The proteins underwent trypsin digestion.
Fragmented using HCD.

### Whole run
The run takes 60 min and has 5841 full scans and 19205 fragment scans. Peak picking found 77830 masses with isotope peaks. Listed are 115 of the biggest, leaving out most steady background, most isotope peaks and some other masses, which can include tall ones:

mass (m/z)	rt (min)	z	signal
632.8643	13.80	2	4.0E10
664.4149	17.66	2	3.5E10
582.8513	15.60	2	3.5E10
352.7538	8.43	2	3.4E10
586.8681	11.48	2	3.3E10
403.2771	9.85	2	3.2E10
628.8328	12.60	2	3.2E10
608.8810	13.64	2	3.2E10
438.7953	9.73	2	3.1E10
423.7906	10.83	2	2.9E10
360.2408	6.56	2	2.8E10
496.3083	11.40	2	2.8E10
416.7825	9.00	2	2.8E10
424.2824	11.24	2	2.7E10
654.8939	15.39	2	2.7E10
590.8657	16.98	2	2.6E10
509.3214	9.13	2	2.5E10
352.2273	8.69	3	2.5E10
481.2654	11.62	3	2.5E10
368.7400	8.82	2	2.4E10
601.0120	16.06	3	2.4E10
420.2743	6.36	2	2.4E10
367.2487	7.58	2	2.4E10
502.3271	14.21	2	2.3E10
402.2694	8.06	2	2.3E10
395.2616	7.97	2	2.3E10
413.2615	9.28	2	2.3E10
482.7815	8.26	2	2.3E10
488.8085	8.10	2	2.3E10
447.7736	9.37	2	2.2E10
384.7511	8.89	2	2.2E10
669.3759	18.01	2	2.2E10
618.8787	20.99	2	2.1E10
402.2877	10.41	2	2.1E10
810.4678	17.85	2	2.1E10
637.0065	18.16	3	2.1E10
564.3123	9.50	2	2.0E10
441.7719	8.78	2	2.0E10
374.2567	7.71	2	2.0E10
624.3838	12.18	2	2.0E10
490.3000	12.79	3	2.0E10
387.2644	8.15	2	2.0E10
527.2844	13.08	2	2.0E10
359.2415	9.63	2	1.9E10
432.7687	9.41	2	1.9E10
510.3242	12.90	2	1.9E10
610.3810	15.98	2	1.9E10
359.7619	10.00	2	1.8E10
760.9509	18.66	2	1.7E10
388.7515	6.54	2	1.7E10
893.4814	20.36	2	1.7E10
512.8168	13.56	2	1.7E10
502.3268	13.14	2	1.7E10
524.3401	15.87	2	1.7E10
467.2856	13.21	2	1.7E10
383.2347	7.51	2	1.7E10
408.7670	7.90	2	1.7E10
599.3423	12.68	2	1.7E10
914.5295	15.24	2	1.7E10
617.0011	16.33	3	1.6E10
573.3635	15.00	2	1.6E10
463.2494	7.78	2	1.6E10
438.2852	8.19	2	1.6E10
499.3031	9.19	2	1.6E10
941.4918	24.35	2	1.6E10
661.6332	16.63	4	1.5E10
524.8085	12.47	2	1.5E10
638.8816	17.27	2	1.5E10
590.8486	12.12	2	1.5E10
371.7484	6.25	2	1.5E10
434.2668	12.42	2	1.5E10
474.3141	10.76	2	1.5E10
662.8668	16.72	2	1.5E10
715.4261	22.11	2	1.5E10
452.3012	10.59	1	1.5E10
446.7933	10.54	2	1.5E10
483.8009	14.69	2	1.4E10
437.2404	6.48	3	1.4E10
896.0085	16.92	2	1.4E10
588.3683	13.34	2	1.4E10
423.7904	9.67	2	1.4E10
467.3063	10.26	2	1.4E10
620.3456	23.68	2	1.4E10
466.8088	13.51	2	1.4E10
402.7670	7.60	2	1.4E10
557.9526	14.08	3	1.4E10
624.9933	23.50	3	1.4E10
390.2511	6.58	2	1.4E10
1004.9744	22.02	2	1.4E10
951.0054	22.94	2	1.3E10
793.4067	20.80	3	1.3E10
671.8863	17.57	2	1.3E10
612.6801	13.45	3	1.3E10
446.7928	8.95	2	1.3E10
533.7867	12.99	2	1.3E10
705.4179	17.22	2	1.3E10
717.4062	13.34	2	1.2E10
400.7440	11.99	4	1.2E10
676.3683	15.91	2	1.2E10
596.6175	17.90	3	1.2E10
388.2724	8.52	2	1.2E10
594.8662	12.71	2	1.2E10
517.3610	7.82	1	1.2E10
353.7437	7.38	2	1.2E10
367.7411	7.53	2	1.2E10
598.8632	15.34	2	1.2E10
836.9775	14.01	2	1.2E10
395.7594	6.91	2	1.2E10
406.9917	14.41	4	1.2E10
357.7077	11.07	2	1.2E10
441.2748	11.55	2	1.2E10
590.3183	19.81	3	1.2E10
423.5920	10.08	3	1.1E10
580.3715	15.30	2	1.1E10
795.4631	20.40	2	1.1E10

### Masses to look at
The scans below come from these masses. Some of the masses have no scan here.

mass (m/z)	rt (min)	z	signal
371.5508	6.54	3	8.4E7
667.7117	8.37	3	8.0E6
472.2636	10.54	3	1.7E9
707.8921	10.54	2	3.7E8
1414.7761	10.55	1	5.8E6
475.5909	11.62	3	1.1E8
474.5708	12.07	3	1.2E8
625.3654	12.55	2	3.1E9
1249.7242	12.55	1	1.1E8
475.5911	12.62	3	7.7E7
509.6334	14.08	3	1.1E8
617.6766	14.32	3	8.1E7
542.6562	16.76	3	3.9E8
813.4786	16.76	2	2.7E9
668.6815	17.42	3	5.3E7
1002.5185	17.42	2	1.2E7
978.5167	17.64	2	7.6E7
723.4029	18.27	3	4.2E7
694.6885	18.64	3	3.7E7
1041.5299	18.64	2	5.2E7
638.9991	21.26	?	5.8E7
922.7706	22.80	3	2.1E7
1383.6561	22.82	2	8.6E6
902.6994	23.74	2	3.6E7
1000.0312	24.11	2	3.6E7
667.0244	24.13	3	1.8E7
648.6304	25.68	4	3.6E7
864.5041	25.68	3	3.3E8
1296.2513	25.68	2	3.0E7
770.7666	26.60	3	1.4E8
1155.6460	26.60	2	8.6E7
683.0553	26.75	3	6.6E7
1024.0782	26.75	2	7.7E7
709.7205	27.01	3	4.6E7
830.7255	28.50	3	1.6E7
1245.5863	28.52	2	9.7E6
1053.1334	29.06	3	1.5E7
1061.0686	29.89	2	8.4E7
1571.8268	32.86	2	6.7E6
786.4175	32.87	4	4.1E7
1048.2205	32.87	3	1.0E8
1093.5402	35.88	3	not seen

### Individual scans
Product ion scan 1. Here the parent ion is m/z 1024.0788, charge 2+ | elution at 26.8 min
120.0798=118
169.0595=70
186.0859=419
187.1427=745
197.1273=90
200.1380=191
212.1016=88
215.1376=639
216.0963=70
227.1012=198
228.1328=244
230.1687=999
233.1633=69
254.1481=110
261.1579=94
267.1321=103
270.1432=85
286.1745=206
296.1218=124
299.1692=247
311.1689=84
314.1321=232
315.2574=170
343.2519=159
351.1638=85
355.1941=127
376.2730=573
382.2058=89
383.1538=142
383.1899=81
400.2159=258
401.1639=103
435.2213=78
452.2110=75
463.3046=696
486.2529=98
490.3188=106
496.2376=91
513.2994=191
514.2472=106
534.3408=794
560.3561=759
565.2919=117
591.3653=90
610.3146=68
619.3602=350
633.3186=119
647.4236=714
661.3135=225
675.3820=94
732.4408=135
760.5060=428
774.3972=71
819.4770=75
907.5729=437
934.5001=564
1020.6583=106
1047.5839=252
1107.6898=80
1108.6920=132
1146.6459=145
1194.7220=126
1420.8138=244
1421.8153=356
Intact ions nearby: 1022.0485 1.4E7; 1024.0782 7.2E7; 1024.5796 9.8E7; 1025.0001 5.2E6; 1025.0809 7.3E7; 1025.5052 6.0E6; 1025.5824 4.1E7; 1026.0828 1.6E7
Ions assigned: cleaved tag = 230.1687, y3 = 534.3408, a2 = 187.1427, y4 = 647.4236, y2 = 463.3046, b2 = 215.1376, y1 = 376.2730, y6 = 907.5729, y5 = 760.5060, internal-AN = 186.0859, y11+i = 1421.8153, b4 = 400.2159, internal-LAN = 299.1692, y11 = 1420.8138, internal-NL = 228.1328, internal-PES = 314.1321, internal-PESSLF = 661.3135, b3 = 286.1745, internal-PE = 227.1012, internal-NL-CO = 200.1380, b5 = 513.2994, y9 = 1194.7220, internal-PES-H2O = 296.1218, immonium F = 120.0798, internal-PESSL = 514.2472, y7 = 1020.6583, internal-PESS = 401.1639, internal-LF = 261.1579, b2-H2O = 197.1273, b4-H2O = 382.2058, internal-NP = 212.1016, b4-NH3 = 383.1899, y8 = 1107.6898, internal-SSLF = 435.2213, internal-LF-CO = 233.1633, b6-NH3 = 610.3146
Potential peptides:
* TLANLNPESSLFIIASK(tmt) (99%)

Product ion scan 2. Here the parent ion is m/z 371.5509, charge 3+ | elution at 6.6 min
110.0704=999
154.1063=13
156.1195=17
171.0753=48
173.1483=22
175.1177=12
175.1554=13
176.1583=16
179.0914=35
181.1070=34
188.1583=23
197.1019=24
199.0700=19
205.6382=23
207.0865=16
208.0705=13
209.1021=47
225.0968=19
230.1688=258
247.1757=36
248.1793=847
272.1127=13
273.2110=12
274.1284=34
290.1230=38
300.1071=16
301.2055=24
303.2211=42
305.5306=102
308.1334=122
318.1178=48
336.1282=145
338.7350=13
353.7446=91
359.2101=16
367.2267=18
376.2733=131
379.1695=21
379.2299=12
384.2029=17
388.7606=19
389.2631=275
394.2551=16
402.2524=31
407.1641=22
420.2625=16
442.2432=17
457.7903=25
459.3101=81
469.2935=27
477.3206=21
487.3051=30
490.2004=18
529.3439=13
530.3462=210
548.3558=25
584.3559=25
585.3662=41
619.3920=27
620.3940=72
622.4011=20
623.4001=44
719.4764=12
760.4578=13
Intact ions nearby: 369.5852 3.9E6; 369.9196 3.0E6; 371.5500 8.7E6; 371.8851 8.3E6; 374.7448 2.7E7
Ions assigned: none made
Potential peptides: no reliable match

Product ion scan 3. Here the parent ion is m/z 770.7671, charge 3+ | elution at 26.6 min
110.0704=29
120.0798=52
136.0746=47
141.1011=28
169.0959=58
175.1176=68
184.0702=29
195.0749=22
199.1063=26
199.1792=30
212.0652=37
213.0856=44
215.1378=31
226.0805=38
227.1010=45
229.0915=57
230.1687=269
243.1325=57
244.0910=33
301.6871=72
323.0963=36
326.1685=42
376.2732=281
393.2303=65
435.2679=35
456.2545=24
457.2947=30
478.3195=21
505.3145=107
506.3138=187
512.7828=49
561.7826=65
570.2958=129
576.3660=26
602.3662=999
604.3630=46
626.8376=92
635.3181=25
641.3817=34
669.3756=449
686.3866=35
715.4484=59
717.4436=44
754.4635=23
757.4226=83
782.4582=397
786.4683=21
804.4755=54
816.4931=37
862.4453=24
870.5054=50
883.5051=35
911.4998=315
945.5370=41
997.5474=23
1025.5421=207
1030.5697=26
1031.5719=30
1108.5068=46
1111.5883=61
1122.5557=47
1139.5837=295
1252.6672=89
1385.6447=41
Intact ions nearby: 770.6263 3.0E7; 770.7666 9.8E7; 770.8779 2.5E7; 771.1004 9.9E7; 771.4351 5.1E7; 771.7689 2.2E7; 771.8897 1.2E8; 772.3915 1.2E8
Ions assigned: y3 = 602.3662, b3 = 669.3756, b4 = 782.4582, b5 = 911.4998, b7 = 1139.5837, y1 = 376.2732, cleaved tag = 230.1687, b6 = 1025.5421, b2 = 506.3138, y2 = 505.3145, b8 = 1252.6672, y3^2 = 301.6871, b1 = 393.2303, a7 = 1111.5883, y4 = 715.4484, internal-LE = 243.1325, internal-NN = 229.0915, b7-NH3 = 1122.5557, immonium Y = 136.0746, internal-PE = 227.1010, y6 = 945.5370, internal-EN-H2O = 226.0805, y5 = 816.4931, a5 = 883.5051, a3 = 641.3817, internal-EN = 244.0910, internal-TI = 215.1378, internal-PE-CO = 199.1063, a6 = 997.5474, a4 = 754.4635, a2 = 478.3195
Potential peptides:
* (tmt)-YLYLENNLIETIPEK(tmt) (99%)

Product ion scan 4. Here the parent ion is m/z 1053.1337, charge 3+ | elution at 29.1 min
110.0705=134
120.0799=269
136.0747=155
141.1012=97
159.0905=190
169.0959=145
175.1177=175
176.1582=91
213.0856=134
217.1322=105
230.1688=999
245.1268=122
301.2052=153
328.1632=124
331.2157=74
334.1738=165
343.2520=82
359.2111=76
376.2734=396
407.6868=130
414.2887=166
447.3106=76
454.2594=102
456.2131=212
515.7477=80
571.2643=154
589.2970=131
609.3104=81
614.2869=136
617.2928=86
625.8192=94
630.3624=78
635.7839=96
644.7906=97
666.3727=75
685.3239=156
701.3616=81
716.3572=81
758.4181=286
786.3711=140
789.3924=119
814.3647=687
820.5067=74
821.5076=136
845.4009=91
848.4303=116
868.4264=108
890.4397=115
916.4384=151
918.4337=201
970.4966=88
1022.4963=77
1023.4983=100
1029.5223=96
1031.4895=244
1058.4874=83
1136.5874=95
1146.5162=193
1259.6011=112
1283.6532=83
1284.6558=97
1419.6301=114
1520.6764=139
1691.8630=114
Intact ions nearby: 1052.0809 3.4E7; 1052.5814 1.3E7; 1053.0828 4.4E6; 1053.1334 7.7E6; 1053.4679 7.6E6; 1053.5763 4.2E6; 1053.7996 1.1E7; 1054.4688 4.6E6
Ions assigned: cleaved tag = 230.1688, b5 = 814.3647, immonium F = 120.0799, y8 = 1031.4895, b6^2 = 456.2131, y9 = 1146.5162, immonium W = 159.0905, y1 = 175.1177, b4 = 685.3239, immonium Y = 136.0747, b8-H2O^2 = 571.2643, a5 = 786.3711, y12 = 1520.6764, b3 = 614.2869, immonium H = 110.0705, b5^2 = 407.6868, y11 = 1419.6301, y10 = 1259.6011, y7 = 868.4264, b2 = 454.2594, b9^2 = 644.7906, b9-H2O^2 = 635.7839, b7 = 1058.4874
Potential peptides:
* (tmt)-SHC(cam)AEPFTEYWTC(cam)LDYSSMQLFR (99%)

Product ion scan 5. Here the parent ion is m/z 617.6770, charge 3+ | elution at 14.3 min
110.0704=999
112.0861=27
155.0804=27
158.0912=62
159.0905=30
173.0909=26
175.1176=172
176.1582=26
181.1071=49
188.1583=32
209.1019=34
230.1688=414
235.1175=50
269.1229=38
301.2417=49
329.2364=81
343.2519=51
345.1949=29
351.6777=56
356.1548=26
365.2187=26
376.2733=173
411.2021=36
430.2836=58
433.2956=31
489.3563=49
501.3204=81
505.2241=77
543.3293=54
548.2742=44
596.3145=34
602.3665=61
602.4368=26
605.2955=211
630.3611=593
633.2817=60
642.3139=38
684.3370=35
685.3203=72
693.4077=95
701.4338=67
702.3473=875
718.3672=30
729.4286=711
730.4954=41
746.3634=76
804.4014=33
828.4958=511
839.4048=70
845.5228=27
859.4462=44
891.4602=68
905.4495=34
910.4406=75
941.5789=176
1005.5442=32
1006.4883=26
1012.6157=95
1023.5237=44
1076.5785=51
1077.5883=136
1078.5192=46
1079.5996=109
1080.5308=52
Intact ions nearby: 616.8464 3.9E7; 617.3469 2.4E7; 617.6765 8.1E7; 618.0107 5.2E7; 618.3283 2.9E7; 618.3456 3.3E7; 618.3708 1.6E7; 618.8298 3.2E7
Ions assigned: immonium H = 110.0704, y8 = 702.3473, b5 = 729.4286, b4 = 630.3611, b6 = 828.4958, cleaved tag = 230.1688, y7 = 605.2955, b7 = 941.5789, y1 = 175.1176, b8 = 1012.6157, b3 = 501.3204, b1 = 329.2364, y10 = 910.4406, y8-NH3 = 685.3203, y9 = 839.4048, a5 = 701.4338, y1-NH3 = 158.0912, a4 = 602.3665, b2 = 430.2836, y8^2 = 351.6777, internal-HP = 235.1175, a1 = 301.2417, internal-AH-CO = 181.1071, y11 = 1023.5237, y6 = 548.2742, internal-PGGG = 269.1229, y9-H2O^2 = 411.2021, y8-H2O = 684.3370, internal-AH = 209.1019, internal-PG = 155.0804, immonium R-NH3 = 112.0861, internal-TA = 173.0909, internal-PGGGS = 356.1548
Potential peptides:
* (tmt)-VTAEVVLAHPGGGSTAR (99%)

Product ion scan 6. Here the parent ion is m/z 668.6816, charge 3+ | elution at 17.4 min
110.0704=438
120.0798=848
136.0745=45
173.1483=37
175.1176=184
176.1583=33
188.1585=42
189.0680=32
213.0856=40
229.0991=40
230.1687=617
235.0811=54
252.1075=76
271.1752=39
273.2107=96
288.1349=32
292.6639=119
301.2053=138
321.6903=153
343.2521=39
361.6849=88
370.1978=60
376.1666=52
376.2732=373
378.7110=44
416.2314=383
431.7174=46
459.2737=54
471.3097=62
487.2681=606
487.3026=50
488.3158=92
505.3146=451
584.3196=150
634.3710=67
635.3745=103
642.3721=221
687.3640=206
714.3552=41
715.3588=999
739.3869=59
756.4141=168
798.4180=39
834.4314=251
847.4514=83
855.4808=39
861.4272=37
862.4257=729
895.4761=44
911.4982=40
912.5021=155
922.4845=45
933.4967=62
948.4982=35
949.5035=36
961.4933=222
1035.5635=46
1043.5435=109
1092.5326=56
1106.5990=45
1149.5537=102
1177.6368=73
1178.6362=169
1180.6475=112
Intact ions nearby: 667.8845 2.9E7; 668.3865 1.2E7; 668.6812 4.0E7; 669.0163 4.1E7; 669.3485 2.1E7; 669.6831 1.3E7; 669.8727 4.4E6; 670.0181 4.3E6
Ions assigned: b5 = 715.3588, immonium F = 120.0798, b6 = 862.4257, cleaved tag = 230.1687, b3 = 487.2681, y2 = 505.3146, immonium H = 110.0704, b2 = 416.2314, y1 = 376.2732, a6 = 834.4314, b7 = 961.4933, y3 = 642.3721, a5 = 687.3640, y4 = 756.4141, y6 = 912.5021, y3^2 = 321.6903, b4 = 584.3196, b1 = 301.2053, y7 = 1043.5435, b9 = 1149.5537, a1 = 273.2107, internal-NH = 252.1075, a7 = 933.4967, y4-NH3^2 = 370.1978, y4-NH3 = 739.3869, b8 = 1092.5326, a3 = 459.2737, internal-PMF = 376.1666, y2-H2O = 487.3026, y6-NH3 = 895.4761, y4^2 = 378.7110, internal-PM = 229.0991, y5 = 855.4808, internal-VMG = 288.1349, internal-MG = 189.0680
Potential peptides:
* (tmt)-ADAPMFVMGVNHEK(tmt) (99%)

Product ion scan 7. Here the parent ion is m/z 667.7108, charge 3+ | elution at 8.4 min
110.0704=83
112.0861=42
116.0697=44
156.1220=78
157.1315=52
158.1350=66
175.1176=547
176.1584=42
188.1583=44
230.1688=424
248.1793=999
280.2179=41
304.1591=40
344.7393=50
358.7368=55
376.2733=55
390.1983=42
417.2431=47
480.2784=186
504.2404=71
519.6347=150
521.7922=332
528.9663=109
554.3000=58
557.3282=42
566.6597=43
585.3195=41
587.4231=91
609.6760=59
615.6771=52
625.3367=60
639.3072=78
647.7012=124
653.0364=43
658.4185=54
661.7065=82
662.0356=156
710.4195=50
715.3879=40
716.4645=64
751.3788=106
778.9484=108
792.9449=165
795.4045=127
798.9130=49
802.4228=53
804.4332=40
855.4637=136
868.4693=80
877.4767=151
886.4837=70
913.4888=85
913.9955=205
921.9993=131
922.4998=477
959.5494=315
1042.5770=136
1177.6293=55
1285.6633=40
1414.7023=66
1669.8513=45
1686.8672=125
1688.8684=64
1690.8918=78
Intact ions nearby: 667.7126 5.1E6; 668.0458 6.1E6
Ions assigned: y1 = 175.1176, cleaved tag = 230.1688, b9^2 = 792.9449, parent-NH3^3 = 662.0356, b1 = 587.4231, immonium H = 110.0704, parent-H2O^3 = 661.7065, y11 = 1414.7023, b2 = 716.4645, b2^2 = 358.7368, y3 = 417.2431, immonium R-NH3 = 112.0861, y10 = 1285.6633, y2 = 304.1591
Potential peptides:
* (tmt)-K(tmt)EHM(ox)ELVSRLER (90%)

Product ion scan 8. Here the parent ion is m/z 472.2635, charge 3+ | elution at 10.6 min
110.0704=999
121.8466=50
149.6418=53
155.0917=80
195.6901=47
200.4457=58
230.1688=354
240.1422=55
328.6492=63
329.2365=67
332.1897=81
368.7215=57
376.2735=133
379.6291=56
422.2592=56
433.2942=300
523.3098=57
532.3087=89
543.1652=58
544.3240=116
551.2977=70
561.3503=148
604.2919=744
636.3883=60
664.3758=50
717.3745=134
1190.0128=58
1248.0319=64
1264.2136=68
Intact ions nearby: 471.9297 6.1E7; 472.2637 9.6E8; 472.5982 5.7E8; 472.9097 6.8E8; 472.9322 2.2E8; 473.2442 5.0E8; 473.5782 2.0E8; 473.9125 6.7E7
Ions assigned: immonium H = 110.0704, b3 = 604.2919, cleaved tag = 230.1688, y2 = 433.2942, y3 = 561.3503, b4 = 717.3745, y1 = 376.2735, y3-NH3 = 544.3240, b1 = 329.2365
Potential peptides:
* (tmt)-VC(cam)DLHQGK(tmt) (99%)

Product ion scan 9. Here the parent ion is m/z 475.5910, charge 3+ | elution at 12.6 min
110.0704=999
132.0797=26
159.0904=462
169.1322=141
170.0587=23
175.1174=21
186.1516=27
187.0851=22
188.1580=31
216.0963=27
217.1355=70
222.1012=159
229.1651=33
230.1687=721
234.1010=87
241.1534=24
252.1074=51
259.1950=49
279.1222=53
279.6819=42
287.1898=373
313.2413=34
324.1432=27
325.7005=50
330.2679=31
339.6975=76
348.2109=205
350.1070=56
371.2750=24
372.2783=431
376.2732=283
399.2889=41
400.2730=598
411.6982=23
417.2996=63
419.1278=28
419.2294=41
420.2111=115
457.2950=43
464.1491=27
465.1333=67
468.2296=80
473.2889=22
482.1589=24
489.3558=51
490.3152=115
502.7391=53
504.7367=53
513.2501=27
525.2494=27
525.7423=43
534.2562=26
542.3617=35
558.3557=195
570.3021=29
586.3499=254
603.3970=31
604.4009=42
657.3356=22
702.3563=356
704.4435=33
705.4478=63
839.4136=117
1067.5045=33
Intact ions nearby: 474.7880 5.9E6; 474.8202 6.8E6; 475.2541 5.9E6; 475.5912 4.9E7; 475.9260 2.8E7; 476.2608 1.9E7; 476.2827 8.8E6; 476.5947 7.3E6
Ions assigned: immonium H = 110.0704, cleaved tag = 230.1687, b2 = 400.2730, immonium W = 159.0904, a2 = 372.2783, b1 = 287.1898, y4 = 702.3563, y1 = 376.2732, b3 = 586.3499, a3 = 558.3557, y5 = 839.4136, y2 = 490.3152, y5^2 = 420.2111, b6^2 = 468.2296, internal-HN(-nh3)D = 350.1070, y6-NH3^2 = 504.7367, a1 = 259.1950, y6^2 = 513.2501, internal-HN(-nh3)DN = 464.1491, internal-WH = 324.1432, b7^2 = 525.2494, y5-NH3^2 = 411.6982, y2-NH3 = 473.2889
Potential peptides:
* (tmt)-GIWHN(-nh3)DNK(tmt) (35%)
* (tmt)-GIWHNDN(-nh3)K(tmt) (5%)
The site of the modification is ambiguous.

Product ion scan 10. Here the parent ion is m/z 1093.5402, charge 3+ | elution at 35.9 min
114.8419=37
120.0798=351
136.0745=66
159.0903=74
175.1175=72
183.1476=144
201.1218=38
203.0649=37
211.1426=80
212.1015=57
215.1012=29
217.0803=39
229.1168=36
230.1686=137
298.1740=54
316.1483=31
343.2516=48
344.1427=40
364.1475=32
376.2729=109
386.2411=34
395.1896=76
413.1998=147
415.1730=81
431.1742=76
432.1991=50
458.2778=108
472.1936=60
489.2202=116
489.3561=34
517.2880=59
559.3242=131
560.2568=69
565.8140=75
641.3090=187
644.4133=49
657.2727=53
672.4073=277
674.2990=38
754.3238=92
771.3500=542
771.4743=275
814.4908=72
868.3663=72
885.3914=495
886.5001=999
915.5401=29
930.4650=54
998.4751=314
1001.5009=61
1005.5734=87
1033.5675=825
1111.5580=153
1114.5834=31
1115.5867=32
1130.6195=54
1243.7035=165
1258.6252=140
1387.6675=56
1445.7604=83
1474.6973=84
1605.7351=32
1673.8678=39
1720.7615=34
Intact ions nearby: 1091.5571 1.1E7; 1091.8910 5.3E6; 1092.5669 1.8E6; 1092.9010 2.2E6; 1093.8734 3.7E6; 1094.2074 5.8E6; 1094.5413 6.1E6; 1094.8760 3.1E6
Ions assigned: b6 = 886.5001, b7 = 1033.5675, y7 = 771.3500, y8 = 885.3914, immonium F = 120.0798, y9 = 998.4751, b4 = 672.4073, b5 = 771.4743, internal-PISDLD = 641.3090, b9 = 1243.7035, y10 = 1111.5580, internal-PISD = 413.1998, internal-PI-CO = 183.1476, y11 = 1258.6252, cleaved tag = 230.1686, b3 = 559.3242, y4 = 489.2202, b2 = 458.2778, y7-NH3 = 754.3238, a7 = 1005.5734, y13 = 1474.6973, b11 = 1445.7604, y3-NH3 = 415.1730, internal-PI = 211.1426, internal-SDLD = 431.1742, y1 = 175.1175, y8-NH3 = 868.3663, y5 = 560.2568, y4-NH3 = 472.1936, internal-NP = 212.1015, y12 = 1387.6675, internal-PIS = 298.1740, b8 = 1130.6195, y6-NH3 = 657.2727, y3 = 432.1991, a4 = 644.4133, b1 = 343.2516, internal-DLD = 344.1427, internal-DT = 217.0803, b13 = 1673.8678, internal-IS = 201.1218, y6 = 674.2990, internal-SD = 203.0649, internal-DL = 229.1168, y15 = 1720.7615, internal-SEF = 364.1475, y14 = 1605.7351, internal-ISD = 316.1483, internal-VD = 215.1012
Potential peptides:
* (tmt)-LDTLVDFPISDLDMSEFLINPNAGPC(cam)R (99%)

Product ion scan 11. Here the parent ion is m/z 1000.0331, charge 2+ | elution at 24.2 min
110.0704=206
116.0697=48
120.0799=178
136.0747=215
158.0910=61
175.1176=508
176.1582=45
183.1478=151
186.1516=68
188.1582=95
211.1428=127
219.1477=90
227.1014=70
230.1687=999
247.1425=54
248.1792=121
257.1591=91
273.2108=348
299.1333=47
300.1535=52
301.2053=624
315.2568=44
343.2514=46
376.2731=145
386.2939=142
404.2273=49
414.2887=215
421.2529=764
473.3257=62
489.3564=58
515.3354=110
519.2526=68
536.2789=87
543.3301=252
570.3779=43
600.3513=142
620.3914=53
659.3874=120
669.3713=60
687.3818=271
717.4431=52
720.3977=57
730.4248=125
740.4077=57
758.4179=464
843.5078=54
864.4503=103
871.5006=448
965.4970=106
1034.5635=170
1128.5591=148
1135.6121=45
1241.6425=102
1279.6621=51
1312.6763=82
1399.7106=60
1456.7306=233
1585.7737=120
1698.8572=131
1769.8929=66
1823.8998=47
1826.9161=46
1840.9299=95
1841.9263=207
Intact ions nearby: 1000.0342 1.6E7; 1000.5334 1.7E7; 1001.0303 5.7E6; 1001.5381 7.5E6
Ions assigned: cleaved tag = 230.1687, y3 = 421.2529, b1 = 301.2053, y1 = 175.1176, b6 = 758.4179, b7 = 871.5006, a1 = 273.2108, b5 = 687.3818, b3 = 543.3301, y14 = 1456.7306, immonium Y = 136.0747, b2 = 414.2887, immonium F = 120.0799, b8 = 1034.5635, y10 = 1128.5591, a2 = 386.2939, b4 = 600.3513, y16 = 1698.8572, a6 = 730.4248, y15 = 1585.7737, a5 = 659.3874, a3 = 515.3354, y9 = 965.4970, y8 = 864.4503, y11 = 1241.6425, y2-NH3 = 257.1591, internal-FV-CO = 219.1477, y4 = 536.2789, y12 = 1312.6763, y4-NH3 = 519.2526, y1-NH3 = 158.0910, b5-H2O = 669.3713, y13 = 1399.7106, y6 = 720.3977, b6-H2O = 740.4077, a7 = 843.5078, internal-FV = 247.1425, internal-LEG = 300.1535, b11 = 1279.6621, y3-NH3 = 404.2273, b9 = 1135.6121
Potential peptides:
* (tmt)-ALEGSALYTGSALDFVR (99%)

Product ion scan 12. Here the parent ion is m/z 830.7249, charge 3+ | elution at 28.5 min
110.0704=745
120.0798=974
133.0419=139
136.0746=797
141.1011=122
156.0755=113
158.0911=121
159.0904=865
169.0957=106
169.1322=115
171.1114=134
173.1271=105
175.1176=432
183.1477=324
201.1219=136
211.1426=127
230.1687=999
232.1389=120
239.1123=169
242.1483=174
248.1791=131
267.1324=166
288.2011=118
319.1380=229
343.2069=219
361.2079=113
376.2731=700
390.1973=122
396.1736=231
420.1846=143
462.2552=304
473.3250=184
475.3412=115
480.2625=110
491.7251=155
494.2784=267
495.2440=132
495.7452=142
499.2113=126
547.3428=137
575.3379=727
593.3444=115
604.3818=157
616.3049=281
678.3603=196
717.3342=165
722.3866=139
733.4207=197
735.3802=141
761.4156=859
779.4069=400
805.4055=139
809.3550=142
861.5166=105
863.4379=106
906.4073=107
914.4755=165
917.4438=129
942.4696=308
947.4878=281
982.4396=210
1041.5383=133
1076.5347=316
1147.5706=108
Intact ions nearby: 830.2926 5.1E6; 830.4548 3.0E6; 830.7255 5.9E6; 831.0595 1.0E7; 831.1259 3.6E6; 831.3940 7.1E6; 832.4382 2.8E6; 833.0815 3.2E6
Ions assigned: cleaved tag = 230.1687, immonium W = 159.0904, b4 = 761.4156, immonium Y = 136.0746, immonium H = 110.0704, b3 = 575.3379, b6 = 1076.5347, b2 = 462.2552, y5 = 616.3049, b5 = 947.4878, y2 = 319.1380, a4 = 733.4207, y3 = 420.1846, immonium C(cam) = 133.0419, a3 = 547.3428, b1 = 361.2079, b7 = 1147.5706
Potential peptides:
* (tmt)-MTLWWEAPLNDGC(cam)APVTHY (99%)

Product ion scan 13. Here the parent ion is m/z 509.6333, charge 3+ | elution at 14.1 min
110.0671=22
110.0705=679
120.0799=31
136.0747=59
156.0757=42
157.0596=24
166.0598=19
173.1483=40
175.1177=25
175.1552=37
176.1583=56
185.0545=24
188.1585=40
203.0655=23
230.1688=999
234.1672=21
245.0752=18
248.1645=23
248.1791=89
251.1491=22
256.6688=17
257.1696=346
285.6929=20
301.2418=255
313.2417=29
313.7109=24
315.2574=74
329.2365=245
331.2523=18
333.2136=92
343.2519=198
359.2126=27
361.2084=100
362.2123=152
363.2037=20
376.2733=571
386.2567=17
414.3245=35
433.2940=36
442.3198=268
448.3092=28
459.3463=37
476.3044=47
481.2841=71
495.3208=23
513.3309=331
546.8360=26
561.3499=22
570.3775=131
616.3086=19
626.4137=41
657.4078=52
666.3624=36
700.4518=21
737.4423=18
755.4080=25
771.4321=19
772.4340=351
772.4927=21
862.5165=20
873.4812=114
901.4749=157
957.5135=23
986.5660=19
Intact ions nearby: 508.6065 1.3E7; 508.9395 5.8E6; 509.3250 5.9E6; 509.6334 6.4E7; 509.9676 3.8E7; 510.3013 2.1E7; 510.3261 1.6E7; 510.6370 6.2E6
Ions assigned: cleaved tag = 230.1688, immonium H = 110.0705, y1 = 376.2733, b5 = 772.4340, y2^2 = 257.1696, y2 = 513.3309, b2 = 442.3198, b1 = 343.2519, b6 = 901.4749, b3 = 570.3775, a6 = 873.4812, a1 = 315.2574, b4 = 657.4078, y3 = 626.4137, a2 = 414.3245, b5-NH3 = 755.4080, internal-SD-H2O = 185.0545, y3^2 = 313.7109, y6 = 957.5135, y2-H2O = 495.3208, internal-SD = 203.0655, internal-LH = 251.1491, internal-DE = 245.0752, y4-H2O = 737.4423
Potential peptides:
* (tmt)-LVQSDELHK(tmt) (99%)

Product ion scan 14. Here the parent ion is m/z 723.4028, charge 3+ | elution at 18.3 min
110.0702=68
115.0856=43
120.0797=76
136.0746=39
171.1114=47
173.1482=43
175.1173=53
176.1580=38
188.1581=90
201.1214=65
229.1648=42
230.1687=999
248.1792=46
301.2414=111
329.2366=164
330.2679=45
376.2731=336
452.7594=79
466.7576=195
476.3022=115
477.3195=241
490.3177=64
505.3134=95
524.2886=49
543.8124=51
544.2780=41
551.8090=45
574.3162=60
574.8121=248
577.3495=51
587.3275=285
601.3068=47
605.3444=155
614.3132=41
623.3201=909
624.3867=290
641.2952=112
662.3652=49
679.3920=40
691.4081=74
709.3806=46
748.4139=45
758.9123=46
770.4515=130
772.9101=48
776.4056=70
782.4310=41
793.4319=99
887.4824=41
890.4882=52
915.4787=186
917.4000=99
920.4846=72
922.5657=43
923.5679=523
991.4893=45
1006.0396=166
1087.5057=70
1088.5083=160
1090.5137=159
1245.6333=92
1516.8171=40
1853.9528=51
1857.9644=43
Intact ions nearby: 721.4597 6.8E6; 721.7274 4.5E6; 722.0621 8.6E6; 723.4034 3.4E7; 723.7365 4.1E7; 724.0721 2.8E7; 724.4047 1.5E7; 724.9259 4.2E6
Ions assigned: cleaved tag = 230.1687, b9^2 = 623.3201, y6 = 923.5679, y1 = 376.2731, y3 = 624.3867, y2 = 477.3195, b6^2 = 466.7576, b6-NH3 = 915.4787, b1 = 329.2366, b3 = 605.3444, b2 = 476.3022, a1 = 301.2414, b9 = 1245.6333, immonium F = 120.0797, y14^2 = 920.4846, b5 = 776.4056, internal-SI = 201.1214, a3 = 577.3495, b4 = 662.3652, b12^2 = 772.9101, a5 = 748.4139, b9-H2O^2 = 614.3132, y12^2 = 782.4310
Potential peptides:
* (tmt)-VFEGNRPTN(deam)SIVFTK(tmt) (99%)

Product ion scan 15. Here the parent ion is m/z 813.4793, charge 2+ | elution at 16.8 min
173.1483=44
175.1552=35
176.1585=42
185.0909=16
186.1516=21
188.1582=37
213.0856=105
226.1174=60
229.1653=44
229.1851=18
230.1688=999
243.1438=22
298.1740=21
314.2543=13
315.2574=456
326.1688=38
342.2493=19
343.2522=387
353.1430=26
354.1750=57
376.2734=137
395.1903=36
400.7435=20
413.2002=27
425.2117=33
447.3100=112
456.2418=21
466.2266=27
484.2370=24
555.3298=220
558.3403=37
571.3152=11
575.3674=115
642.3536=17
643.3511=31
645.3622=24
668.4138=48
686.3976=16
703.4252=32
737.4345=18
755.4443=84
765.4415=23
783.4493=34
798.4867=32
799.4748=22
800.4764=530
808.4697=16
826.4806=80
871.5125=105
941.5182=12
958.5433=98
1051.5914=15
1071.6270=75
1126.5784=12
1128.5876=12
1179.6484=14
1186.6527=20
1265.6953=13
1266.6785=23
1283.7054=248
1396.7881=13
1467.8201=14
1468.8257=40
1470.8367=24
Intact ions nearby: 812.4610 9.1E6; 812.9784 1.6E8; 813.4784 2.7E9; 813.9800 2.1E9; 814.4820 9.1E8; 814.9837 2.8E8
Ions assigned: cleaved tag = 230.1688, y5 = 800.4764, a1 = 315.2574, b1 = 343.2522, y10 = 1283.7054, b3 = 555.3298, y1 = 376.2734, y3 = 575.3674, y2 = 447.3100, internal-PD = 213.0856, y6 = 871.5125, y7 = 958.5433, b5 = 755.4443, b6 = 826.4806, y8 = 1071.6270, internal-PQ = 226.1174, internal-PQQ = 354.1750, b4 = 668.4138, internal-PDI = 326.1688, y3-NH3 = 558.3403, y5-NH3 = 783.4493, internal-APQQ = 425.2117, a6 = 798.4867, y4 = 703.4252, internal-PDIS = 413.2002, internal-PDISA = 484.2370, y10-NH3 = 1266.6785, y9 = 1186.6527, y5^2 = 400.7435, b5-H2O = 737.4345, y10^2 = 642.3536, y4-NH3 = 686.3976, b6-H2O = 808.4697, internal-PD-CO = 185.0909, b8 = 1051.5914, b9 = 1179.6484, y10-H2O = 1265.6953, y7-NH3 = 941.5182
Potential peptides:
* (tmt)-IPDISAPQQAK(tmt) (99%)

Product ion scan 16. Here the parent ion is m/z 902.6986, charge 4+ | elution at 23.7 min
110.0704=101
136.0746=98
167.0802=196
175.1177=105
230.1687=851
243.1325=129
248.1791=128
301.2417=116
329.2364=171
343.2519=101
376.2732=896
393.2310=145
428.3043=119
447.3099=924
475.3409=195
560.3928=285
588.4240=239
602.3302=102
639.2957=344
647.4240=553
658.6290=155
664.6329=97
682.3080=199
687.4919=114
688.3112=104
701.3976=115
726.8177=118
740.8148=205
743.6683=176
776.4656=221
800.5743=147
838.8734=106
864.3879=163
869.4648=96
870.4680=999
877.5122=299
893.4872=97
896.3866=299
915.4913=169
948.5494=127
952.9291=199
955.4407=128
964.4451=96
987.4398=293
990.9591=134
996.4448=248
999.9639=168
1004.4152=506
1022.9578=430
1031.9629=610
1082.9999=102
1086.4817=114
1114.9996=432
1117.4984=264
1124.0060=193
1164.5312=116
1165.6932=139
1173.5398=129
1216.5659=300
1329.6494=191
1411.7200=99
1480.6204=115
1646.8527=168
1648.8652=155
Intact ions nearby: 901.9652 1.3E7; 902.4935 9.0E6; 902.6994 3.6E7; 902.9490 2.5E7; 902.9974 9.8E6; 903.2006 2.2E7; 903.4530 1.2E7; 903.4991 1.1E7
Ions assigned: y2 = 447.3099, y1 = 376.2732, cleaved tag = 230.1687, b16^2 = 1031.9629, y4 = 647.4240, b18-H2O^2 = 1114.9996, b16-H2O^2 = 1022.9578, b13^2 = 896.3866, y6 = 877.5122, b15-H2O^2 = 987.4398, y3 = 560.3928, b15^2 = 996.4448, y5 = 776.4656, b10^2 = 740.8148, b14^2 = 952.9291, b18^2 = 1124.0060, internal-LE = 243.1325, b19^2 = 1173.5398, y7 = 948.5494, b19-H2O^2 = 1164.5312, b10 = 1480.6204, b7 = 1086.4817, b12^2 = 838.8734, b16^3 = 688.3112, immonium H = 110.0704, b1 = 343.2519, b15^3 = 664.6329
Potential peptides:
* (tmt)-IHSM(ox)C(cam)PDC(cam)PHPVDLSAPSVLEAATESLAK(tmt) via the M+1 peak (75%)
* (tmt)-IHSMC(cam)P(ox)DC(cam)PHPVDLSAPSVLEAATESLAK(tmt) via the M+1 peak (15%)
* (tmt)-IH(ox)SMC(cam)PDC(cam)PHPVDLSAPSVLEAATESLAK(tmt) via the M+1 peak (10%)
The site of the modification is ambiguous.

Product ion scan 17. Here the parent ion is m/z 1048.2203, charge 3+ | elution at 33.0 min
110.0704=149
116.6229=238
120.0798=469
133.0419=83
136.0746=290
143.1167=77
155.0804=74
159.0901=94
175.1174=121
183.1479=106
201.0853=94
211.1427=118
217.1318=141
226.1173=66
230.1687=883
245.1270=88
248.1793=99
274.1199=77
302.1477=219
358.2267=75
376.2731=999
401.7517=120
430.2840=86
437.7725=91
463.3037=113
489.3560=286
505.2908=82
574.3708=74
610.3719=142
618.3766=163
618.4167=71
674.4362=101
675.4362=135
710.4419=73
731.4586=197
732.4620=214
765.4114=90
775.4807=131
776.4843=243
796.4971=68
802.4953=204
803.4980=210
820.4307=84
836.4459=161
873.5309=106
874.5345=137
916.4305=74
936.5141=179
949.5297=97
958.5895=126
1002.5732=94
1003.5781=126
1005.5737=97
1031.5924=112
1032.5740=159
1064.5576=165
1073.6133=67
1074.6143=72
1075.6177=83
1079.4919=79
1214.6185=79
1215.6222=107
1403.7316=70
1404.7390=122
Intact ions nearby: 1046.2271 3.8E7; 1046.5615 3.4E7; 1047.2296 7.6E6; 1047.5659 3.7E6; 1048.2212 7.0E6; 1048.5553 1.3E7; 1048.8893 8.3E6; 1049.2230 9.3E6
Ions assigned: y1 = 376.2731, cleaved tag = 230.1687, immonium F = 120.0798, internal-PFG = 302.1477, b5+i = 803.4980, b5 = 802.4953, b4 = 731.4586, b3 = 618.3766, y3 = 610.3719, y2 = 463.3037, b6 = 873.5309, b7 = 1002.5732, b8+2i = 1075.6177, b2 = 505.2908, b1 = 358.2267, b8+i = 1074.6143, b8 = 1073.6133
Potential peptides:
* (tmt)-QFLLAAEAVDDIPFGITSNSDVFSK(tmt) (90%)

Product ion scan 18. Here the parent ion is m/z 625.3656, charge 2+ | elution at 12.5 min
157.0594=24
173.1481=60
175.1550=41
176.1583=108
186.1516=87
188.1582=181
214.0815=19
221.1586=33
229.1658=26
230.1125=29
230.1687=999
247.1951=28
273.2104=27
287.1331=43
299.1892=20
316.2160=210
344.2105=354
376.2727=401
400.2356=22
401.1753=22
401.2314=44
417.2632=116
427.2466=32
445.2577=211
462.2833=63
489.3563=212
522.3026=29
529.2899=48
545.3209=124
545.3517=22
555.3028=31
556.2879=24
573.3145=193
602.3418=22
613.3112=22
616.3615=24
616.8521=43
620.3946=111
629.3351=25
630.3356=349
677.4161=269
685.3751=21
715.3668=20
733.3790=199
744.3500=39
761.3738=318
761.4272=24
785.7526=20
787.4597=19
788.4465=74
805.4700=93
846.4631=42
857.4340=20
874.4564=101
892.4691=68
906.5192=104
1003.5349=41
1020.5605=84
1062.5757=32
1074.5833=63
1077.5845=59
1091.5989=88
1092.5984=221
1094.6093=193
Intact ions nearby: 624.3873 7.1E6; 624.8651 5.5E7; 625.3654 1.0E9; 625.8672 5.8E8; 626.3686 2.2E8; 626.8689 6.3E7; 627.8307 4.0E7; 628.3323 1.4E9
Ions assigned: cleaved tag = 230.1687, y1 = 376.2727, b1 = 344.2105, b4 = 630.3356, b5 = 761.3738, y4 = 677.4161, y2 = 489.3563, b2 = 445.2577, a1 = 316.2160, a5 = 733.3790, b3 = 573.3145, a3 = 545.3209, a2 = 417.2632, y3 = 620.3946, y6 = 906.5192, b6 = 874.4564, y5 = 805.4700, y5-NH3 = 788.4465, internal-TQG = 287.1331, parent-NH3^2 = 616.8521, a6 = 846.4631, b5-NH3 = 744.3500, b2-H2O = 427.2466, b3-H2O = 555.3028, internal-TQ = 230.1125, b3-NH3 = 556.2879, parent-H2O^2 = 616.3615, a4 = 602.3418, b4-NH3 = 613.3112, b6-NH3 = 857.4340
Potential peptides:
* (tmt)-NTQGMLK(tmt) (99%)

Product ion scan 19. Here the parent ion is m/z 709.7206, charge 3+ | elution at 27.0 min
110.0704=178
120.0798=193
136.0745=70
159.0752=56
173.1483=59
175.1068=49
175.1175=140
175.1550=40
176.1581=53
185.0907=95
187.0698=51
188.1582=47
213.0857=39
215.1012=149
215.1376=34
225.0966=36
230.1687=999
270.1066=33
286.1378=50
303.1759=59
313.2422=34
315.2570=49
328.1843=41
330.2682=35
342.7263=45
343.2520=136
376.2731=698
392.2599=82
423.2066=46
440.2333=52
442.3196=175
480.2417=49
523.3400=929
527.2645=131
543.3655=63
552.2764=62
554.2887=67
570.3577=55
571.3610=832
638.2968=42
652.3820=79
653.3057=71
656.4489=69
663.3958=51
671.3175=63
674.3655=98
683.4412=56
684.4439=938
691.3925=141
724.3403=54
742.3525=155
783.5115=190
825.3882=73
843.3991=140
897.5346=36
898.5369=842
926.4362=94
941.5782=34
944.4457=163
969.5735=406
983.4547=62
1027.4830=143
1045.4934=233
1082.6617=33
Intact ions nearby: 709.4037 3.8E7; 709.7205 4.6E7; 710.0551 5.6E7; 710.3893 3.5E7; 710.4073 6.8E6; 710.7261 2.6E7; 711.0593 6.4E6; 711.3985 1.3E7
Ions assigned: none made
Potential peptides: unidentified

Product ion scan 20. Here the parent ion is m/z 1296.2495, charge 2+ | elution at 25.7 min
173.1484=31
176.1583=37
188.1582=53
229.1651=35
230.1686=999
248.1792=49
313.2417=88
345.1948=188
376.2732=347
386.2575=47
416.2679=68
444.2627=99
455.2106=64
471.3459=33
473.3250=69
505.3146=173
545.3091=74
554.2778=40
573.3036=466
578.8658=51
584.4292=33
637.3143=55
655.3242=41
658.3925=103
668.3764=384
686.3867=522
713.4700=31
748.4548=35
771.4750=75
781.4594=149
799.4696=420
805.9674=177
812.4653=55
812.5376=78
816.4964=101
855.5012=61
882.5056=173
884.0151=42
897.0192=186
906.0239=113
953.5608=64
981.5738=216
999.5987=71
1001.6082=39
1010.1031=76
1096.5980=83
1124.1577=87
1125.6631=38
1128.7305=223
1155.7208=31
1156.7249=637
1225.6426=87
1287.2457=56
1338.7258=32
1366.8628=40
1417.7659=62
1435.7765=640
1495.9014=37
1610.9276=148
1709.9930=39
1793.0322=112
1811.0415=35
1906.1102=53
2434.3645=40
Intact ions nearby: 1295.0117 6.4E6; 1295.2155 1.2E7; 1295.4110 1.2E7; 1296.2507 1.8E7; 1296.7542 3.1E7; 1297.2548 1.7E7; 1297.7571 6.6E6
Ions assigned: cleaved tag = 230.1686, y10 = 1435.7765, b6 = 1156.7249, b4 = 686.3867, b3 = 573.3036, b5 = 799.4696, y3 = 668.3764, y1 = 376.2732, a6 = 1128.7305, y6 = 981.5738, b1 = 345.1948, y11^2 = 897.0192, b10^2 = 805.9674, y5 = 882.5056, y2 = 505.3146, y4 = 781.4594, b10 = 1610.9276, b12^2 = 906.0239, y11 = 1793.0322, a4 = 658.3925, b2 = 444.2627, y15^2 = 1124.1577, y8 = 1225.6426, y7 = 1096.5980, y13^2 = 1010.1031, a5 = 771.4750, a3 = 545.3091, a2 = 416.2679, y12^2 = 953.5608, internal-PIED = 455.2106, y10-H2O = 1417.7659, b11^2 = 855.5012, parent-H2O^2 = 1287.2457, y12 = 1906.1102, internal-PIEDVT = 655.3242, b8 = 1366.8628, internal-PIEDV = 554.2778, b11 = 1709.9930, b9 = 1495.9014, b9^2 = 748.4548, b12 = 1811.0415, internal-LK(tmt) = 471.3459, internal-LLK(tmt) = 584.4292, y9 = 1338.7258, internal-ELLK(tmt) = 713.4700
Potential peptides:
* (tmt)-DVELLK(tmt)PIEDVTIYEK(tmt) (99%)

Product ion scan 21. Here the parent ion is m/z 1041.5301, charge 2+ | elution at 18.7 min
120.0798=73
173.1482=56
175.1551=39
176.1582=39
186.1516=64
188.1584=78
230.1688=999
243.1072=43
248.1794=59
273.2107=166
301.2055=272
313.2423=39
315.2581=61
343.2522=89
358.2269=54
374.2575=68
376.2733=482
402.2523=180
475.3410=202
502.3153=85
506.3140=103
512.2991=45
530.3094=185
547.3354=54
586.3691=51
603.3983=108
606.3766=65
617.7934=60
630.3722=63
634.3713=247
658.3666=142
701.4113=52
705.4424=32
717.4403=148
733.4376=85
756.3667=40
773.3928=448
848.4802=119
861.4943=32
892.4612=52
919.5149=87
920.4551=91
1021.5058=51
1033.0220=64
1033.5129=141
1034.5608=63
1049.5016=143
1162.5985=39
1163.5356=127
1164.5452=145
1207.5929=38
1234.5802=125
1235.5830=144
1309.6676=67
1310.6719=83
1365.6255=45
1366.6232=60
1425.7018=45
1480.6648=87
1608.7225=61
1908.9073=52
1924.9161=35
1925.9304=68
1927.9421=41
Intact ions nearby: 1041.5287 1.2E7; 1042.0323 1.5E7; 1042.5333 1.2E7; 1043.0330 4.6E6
Ions assigned: cleaved tag = 230.1688, y1 = 376.2733, b5 = 773.3928, b1 = 301.2055, y2 = 475.3410, b3 = 530.3094, b2 = 402.2523, a1 = 273.2107, y4 = 717.4403, b8+i = 1164.5452, b9+i = 1235.5830, b7 = 1049.5016, b4 = 658.3666, b8 = 1163.5356, b9 = 1234.5802, y5 = 848.4802, y3 = 603.3983, b6 = 920.4551, y6 = 919.5149, a3 = 502.3153, y9+i = 1310.6719, immonium F = 120.0798, a2 = 374.2575, y9 = 1309.6676, parent-NH3^2 = 1033.0220, a4 = 630.3722, b10+i = 1366.6232, a6 = 892.4612, a7 = 1021.5058, y3-NH3 = 586.3691, b3-H2O = 512.2991, b10 = 1365.6255, internal-NQ = 243.1072, b5-NH3 = 756.3667, y8 = 1162.5985
Potential peptides:
* (tmt)-ATQQDFENAMNQVK(tmt) (99%)

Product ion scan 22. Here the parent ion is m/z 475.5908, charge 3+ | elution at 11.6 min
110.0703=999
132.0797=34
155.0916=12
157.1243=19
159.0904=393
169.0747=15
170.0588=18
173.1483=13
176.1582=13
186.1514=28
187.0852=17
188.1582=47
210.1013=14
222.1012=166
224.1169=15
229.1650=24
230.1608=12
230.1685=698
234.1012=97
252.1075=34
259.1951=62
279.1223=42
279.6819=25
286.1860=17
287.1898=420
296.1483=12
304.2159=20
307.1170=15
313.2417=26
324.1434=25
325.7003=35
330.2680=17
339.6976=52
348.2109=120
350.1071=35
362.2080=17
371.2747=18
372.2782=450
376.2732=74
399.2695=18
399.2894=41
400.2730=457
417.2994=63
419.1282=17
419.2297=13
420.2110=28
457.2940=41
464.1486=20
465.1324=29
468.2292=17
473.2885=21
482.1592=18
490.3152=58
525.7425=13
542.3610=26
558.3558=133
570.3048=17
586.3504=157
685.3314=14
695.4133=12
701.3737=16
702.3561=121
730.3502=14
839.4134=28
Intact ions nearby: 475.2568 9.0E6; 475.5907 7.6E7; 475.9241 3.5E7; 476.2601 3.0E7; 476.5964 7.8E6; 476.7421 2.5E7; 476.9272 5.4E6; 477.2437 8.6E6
Ions assigned: immonium H = 110.0703, cleaved tag = 230.1685, b2 = 400.2730, a2 = 372.2782, b1 = 287.1898, immonium W = 159.0904, b3 = 586.3504, a3 = 558.3558, y4 = 702.3561, y1 = 376.2732, a1 = 259.1951, y2 = 490.3152, internal-HN(-nh3)D = 350.1071, y5 = 839.4134, y5^2 = 420.2110, internal-WH = 324.1434, y2-NH3 = 473.2885, internal-HN(-nh3)DN = 464.1486, b6^2 = 468.2292, b4^2 = 362.2080, y4-NH3 = 685.3314, internal-WH-CO = 296.1483
Potential peptides:
* (tmt)-GIWHN(-nh3)DNK(tmt) (35%)
* (tmt)-GIWHNDN(-nh3)K(tmt) (5%)
The site of the modification is ambiguous.

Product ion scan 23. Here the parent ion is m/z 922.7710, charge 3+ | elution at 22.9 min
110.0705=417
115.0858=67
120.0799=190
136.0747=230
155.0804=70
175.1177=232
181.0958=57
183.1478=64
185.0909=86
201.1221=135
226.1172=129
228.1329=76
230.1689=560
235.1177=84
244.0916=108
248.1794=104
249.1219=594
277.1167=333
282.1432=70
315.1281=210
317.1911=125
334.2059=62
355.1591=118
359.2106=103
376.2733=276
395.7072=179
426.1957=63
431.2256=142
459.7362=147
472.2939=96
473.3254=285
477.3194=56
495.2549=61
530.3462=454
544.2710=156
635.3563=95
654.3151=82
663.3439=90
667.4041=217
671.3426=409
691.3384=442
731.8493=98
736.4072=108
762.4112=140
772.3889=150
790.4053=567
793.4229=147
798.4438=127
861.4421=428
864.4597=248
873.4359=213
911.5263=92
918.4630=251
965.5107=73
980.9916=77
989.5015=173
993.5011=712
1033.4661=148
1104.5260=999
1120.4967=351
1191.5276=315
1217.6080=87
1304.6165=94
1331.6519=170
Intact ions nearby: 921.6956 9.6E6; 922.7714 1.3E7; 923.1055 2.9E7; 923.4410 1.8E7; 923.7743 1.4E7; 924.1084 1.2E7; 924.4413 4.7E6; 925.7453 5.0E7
Ions assigned: b9 = 1104.5260, b5 = 790.4053, cleaved tag = 230.1689, b4 = 691.3384, b6 = 861.4421, y6 = 671.3426, y10 = 1120.4967, y11 = 1191.5276, b7 = 918.4630, y1 = 175.1177, y8 = 873.4359, internal-AGAD = 315.1281, immonium F = 120.0799, b8 = 989.5015, b11 = 1331.6519, b3 = 544.2710, y7 = 772.3889, y9 = 1033.4661, a5 = 762.4112, internal-PQ = 226.1172, y3 = 317.1911, internal-PQE = 355.1591, internal-GAD = 244.0916, y12 = 1304.6165, a4 = 663.3439, b10 = 1217.6080, y6-NH3 = 654.3151, internal-IN = 228.1329, internal-PQEA = 426.1957
Potential peptides:
* (tmt)-PGC(cam)FVAGADINMLASC(cam)TTPQEAAR (99%)

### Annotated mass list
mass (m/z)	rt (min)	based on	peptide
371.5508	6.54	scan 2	unlabelled
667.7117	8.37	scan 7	(tmt)-K(tmt)EHM(ox)ELVSRLER
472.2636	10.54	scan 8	(tmt)-VC(cam)DLHQGK(tmt)
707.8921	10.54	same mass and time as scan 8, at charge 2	(tmt)-VC(cam)DLHQGK(tmt)
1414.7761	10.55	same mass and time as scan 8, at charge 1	(tmt)-VC(cam)DLHQGK(tmt)
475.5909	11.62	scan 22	(tmt)-GIWHN(-nh3)DNK(tmt) (only a guess)
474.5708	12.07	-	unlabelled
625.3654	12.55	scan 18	(tmt)-NTQGMLK(tmt)
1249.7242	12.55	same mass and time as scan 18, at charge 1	(tmt)-NTQGMLK(tmt)
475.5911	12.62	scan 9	(tmt)-GIWHN(-nh3)DNK(tmt) (only a guess)
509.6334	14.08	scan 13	(tmt)-LVQSDELHK(tmt)
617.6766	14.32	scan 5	(tmt)-VTAEVVLAHPGGGSTAR
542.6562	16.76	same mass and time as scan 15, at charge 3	(tmt)-IPDISAPQQAK(tmt)
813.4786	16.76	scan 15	(tmt)-IPDISAPQQAK(tmt)
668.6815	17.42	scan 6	(tmt)-ADAPMFVMGVNHEK(tmt)
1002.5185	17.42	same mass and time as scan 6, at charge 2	(tmt)-ADAPMFVMGVNHEK(tmt)
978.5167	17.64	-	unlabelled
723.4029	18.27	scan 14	(tmt)-VFEGNRPTN(deam)SIVFTK(tmt)
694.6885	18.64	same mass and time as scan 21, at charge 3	(tmt)-ATQQDFENAMNQVK(tmt)
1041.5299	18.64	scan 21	(tmt)-ATQQDFENAMNQVK(tmt)
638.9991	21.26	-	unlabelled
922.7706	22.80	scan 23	(tmt)-PGC(cam)FVAGADINMLASC(cam)TTPQEAAR
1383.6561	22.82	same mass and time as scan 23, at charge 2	(tmt)-PGC(cam)FVAGADINMLASC(cam)TTPQEAAR
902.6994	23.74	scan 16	(tmt)-IHSM(ox)C(cam)PDC(cam)PHPVDLSAPSVLEAATESLAK(tmt) via the M+1 peak (site uncertain)
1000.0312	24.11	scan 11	(tmt)-ALEGSALYTGSALDFVR
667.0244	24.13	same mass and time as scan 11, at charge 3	(tmt)-ALEGSALYTGSALDFVR
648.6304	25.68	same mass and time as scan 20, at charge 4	(tmt)-DVELLK(tmt)PIEDVTIYEK(tmt)
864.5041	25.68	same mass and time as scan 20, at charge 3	(tmt)-DVELLK(tmt)PIEDVTIYEK(tmt)
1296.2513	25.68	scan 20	(tmt)-DVELLK(tmt)PIEDVTIYEK(tmt)
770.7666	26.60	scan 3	(tmt)-YLYLENNLIETIPEK(tmt)
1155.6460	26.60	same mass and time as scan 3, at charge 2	(tmt)-YLYLENNLIETIPEK(tmt)
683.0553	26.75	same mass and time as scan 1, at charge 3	TLANLNPESSLFIIASK(tmt)
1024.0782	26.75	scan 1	TLANLNPESSLFIIASK(tmt)
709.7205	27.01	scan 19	unlabelled
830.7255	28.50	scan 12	(tmt)-MTLWWEAPLNDGC(cam)APVTHY
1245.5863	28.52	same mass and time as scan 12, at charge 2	(tmt)-MTLWWEAPLNDGC(cam)APVTHY
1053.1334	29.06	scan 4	(tmt)-SHC(cam)AEPFTEYWTC(cam)LDYSSMQLFR
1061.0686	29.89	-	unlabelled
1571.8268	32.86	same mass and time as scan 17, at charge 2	(tmt)-QFLLAAEAVDDIPFGITSNSDVFSK(tmt)
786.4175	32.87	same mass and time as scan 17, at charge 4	(tmt)-QFLLAAEAVDDIPFGITSNSDVFSK(tmt)
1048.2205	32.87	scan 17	(tmt)-QFLLAAEAVDDIPFGITSNSDVFSK(tmt)
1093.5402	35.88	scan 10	(tmt)-LDTLVDFPISDLDMSEFLINPNAGPC(cam)R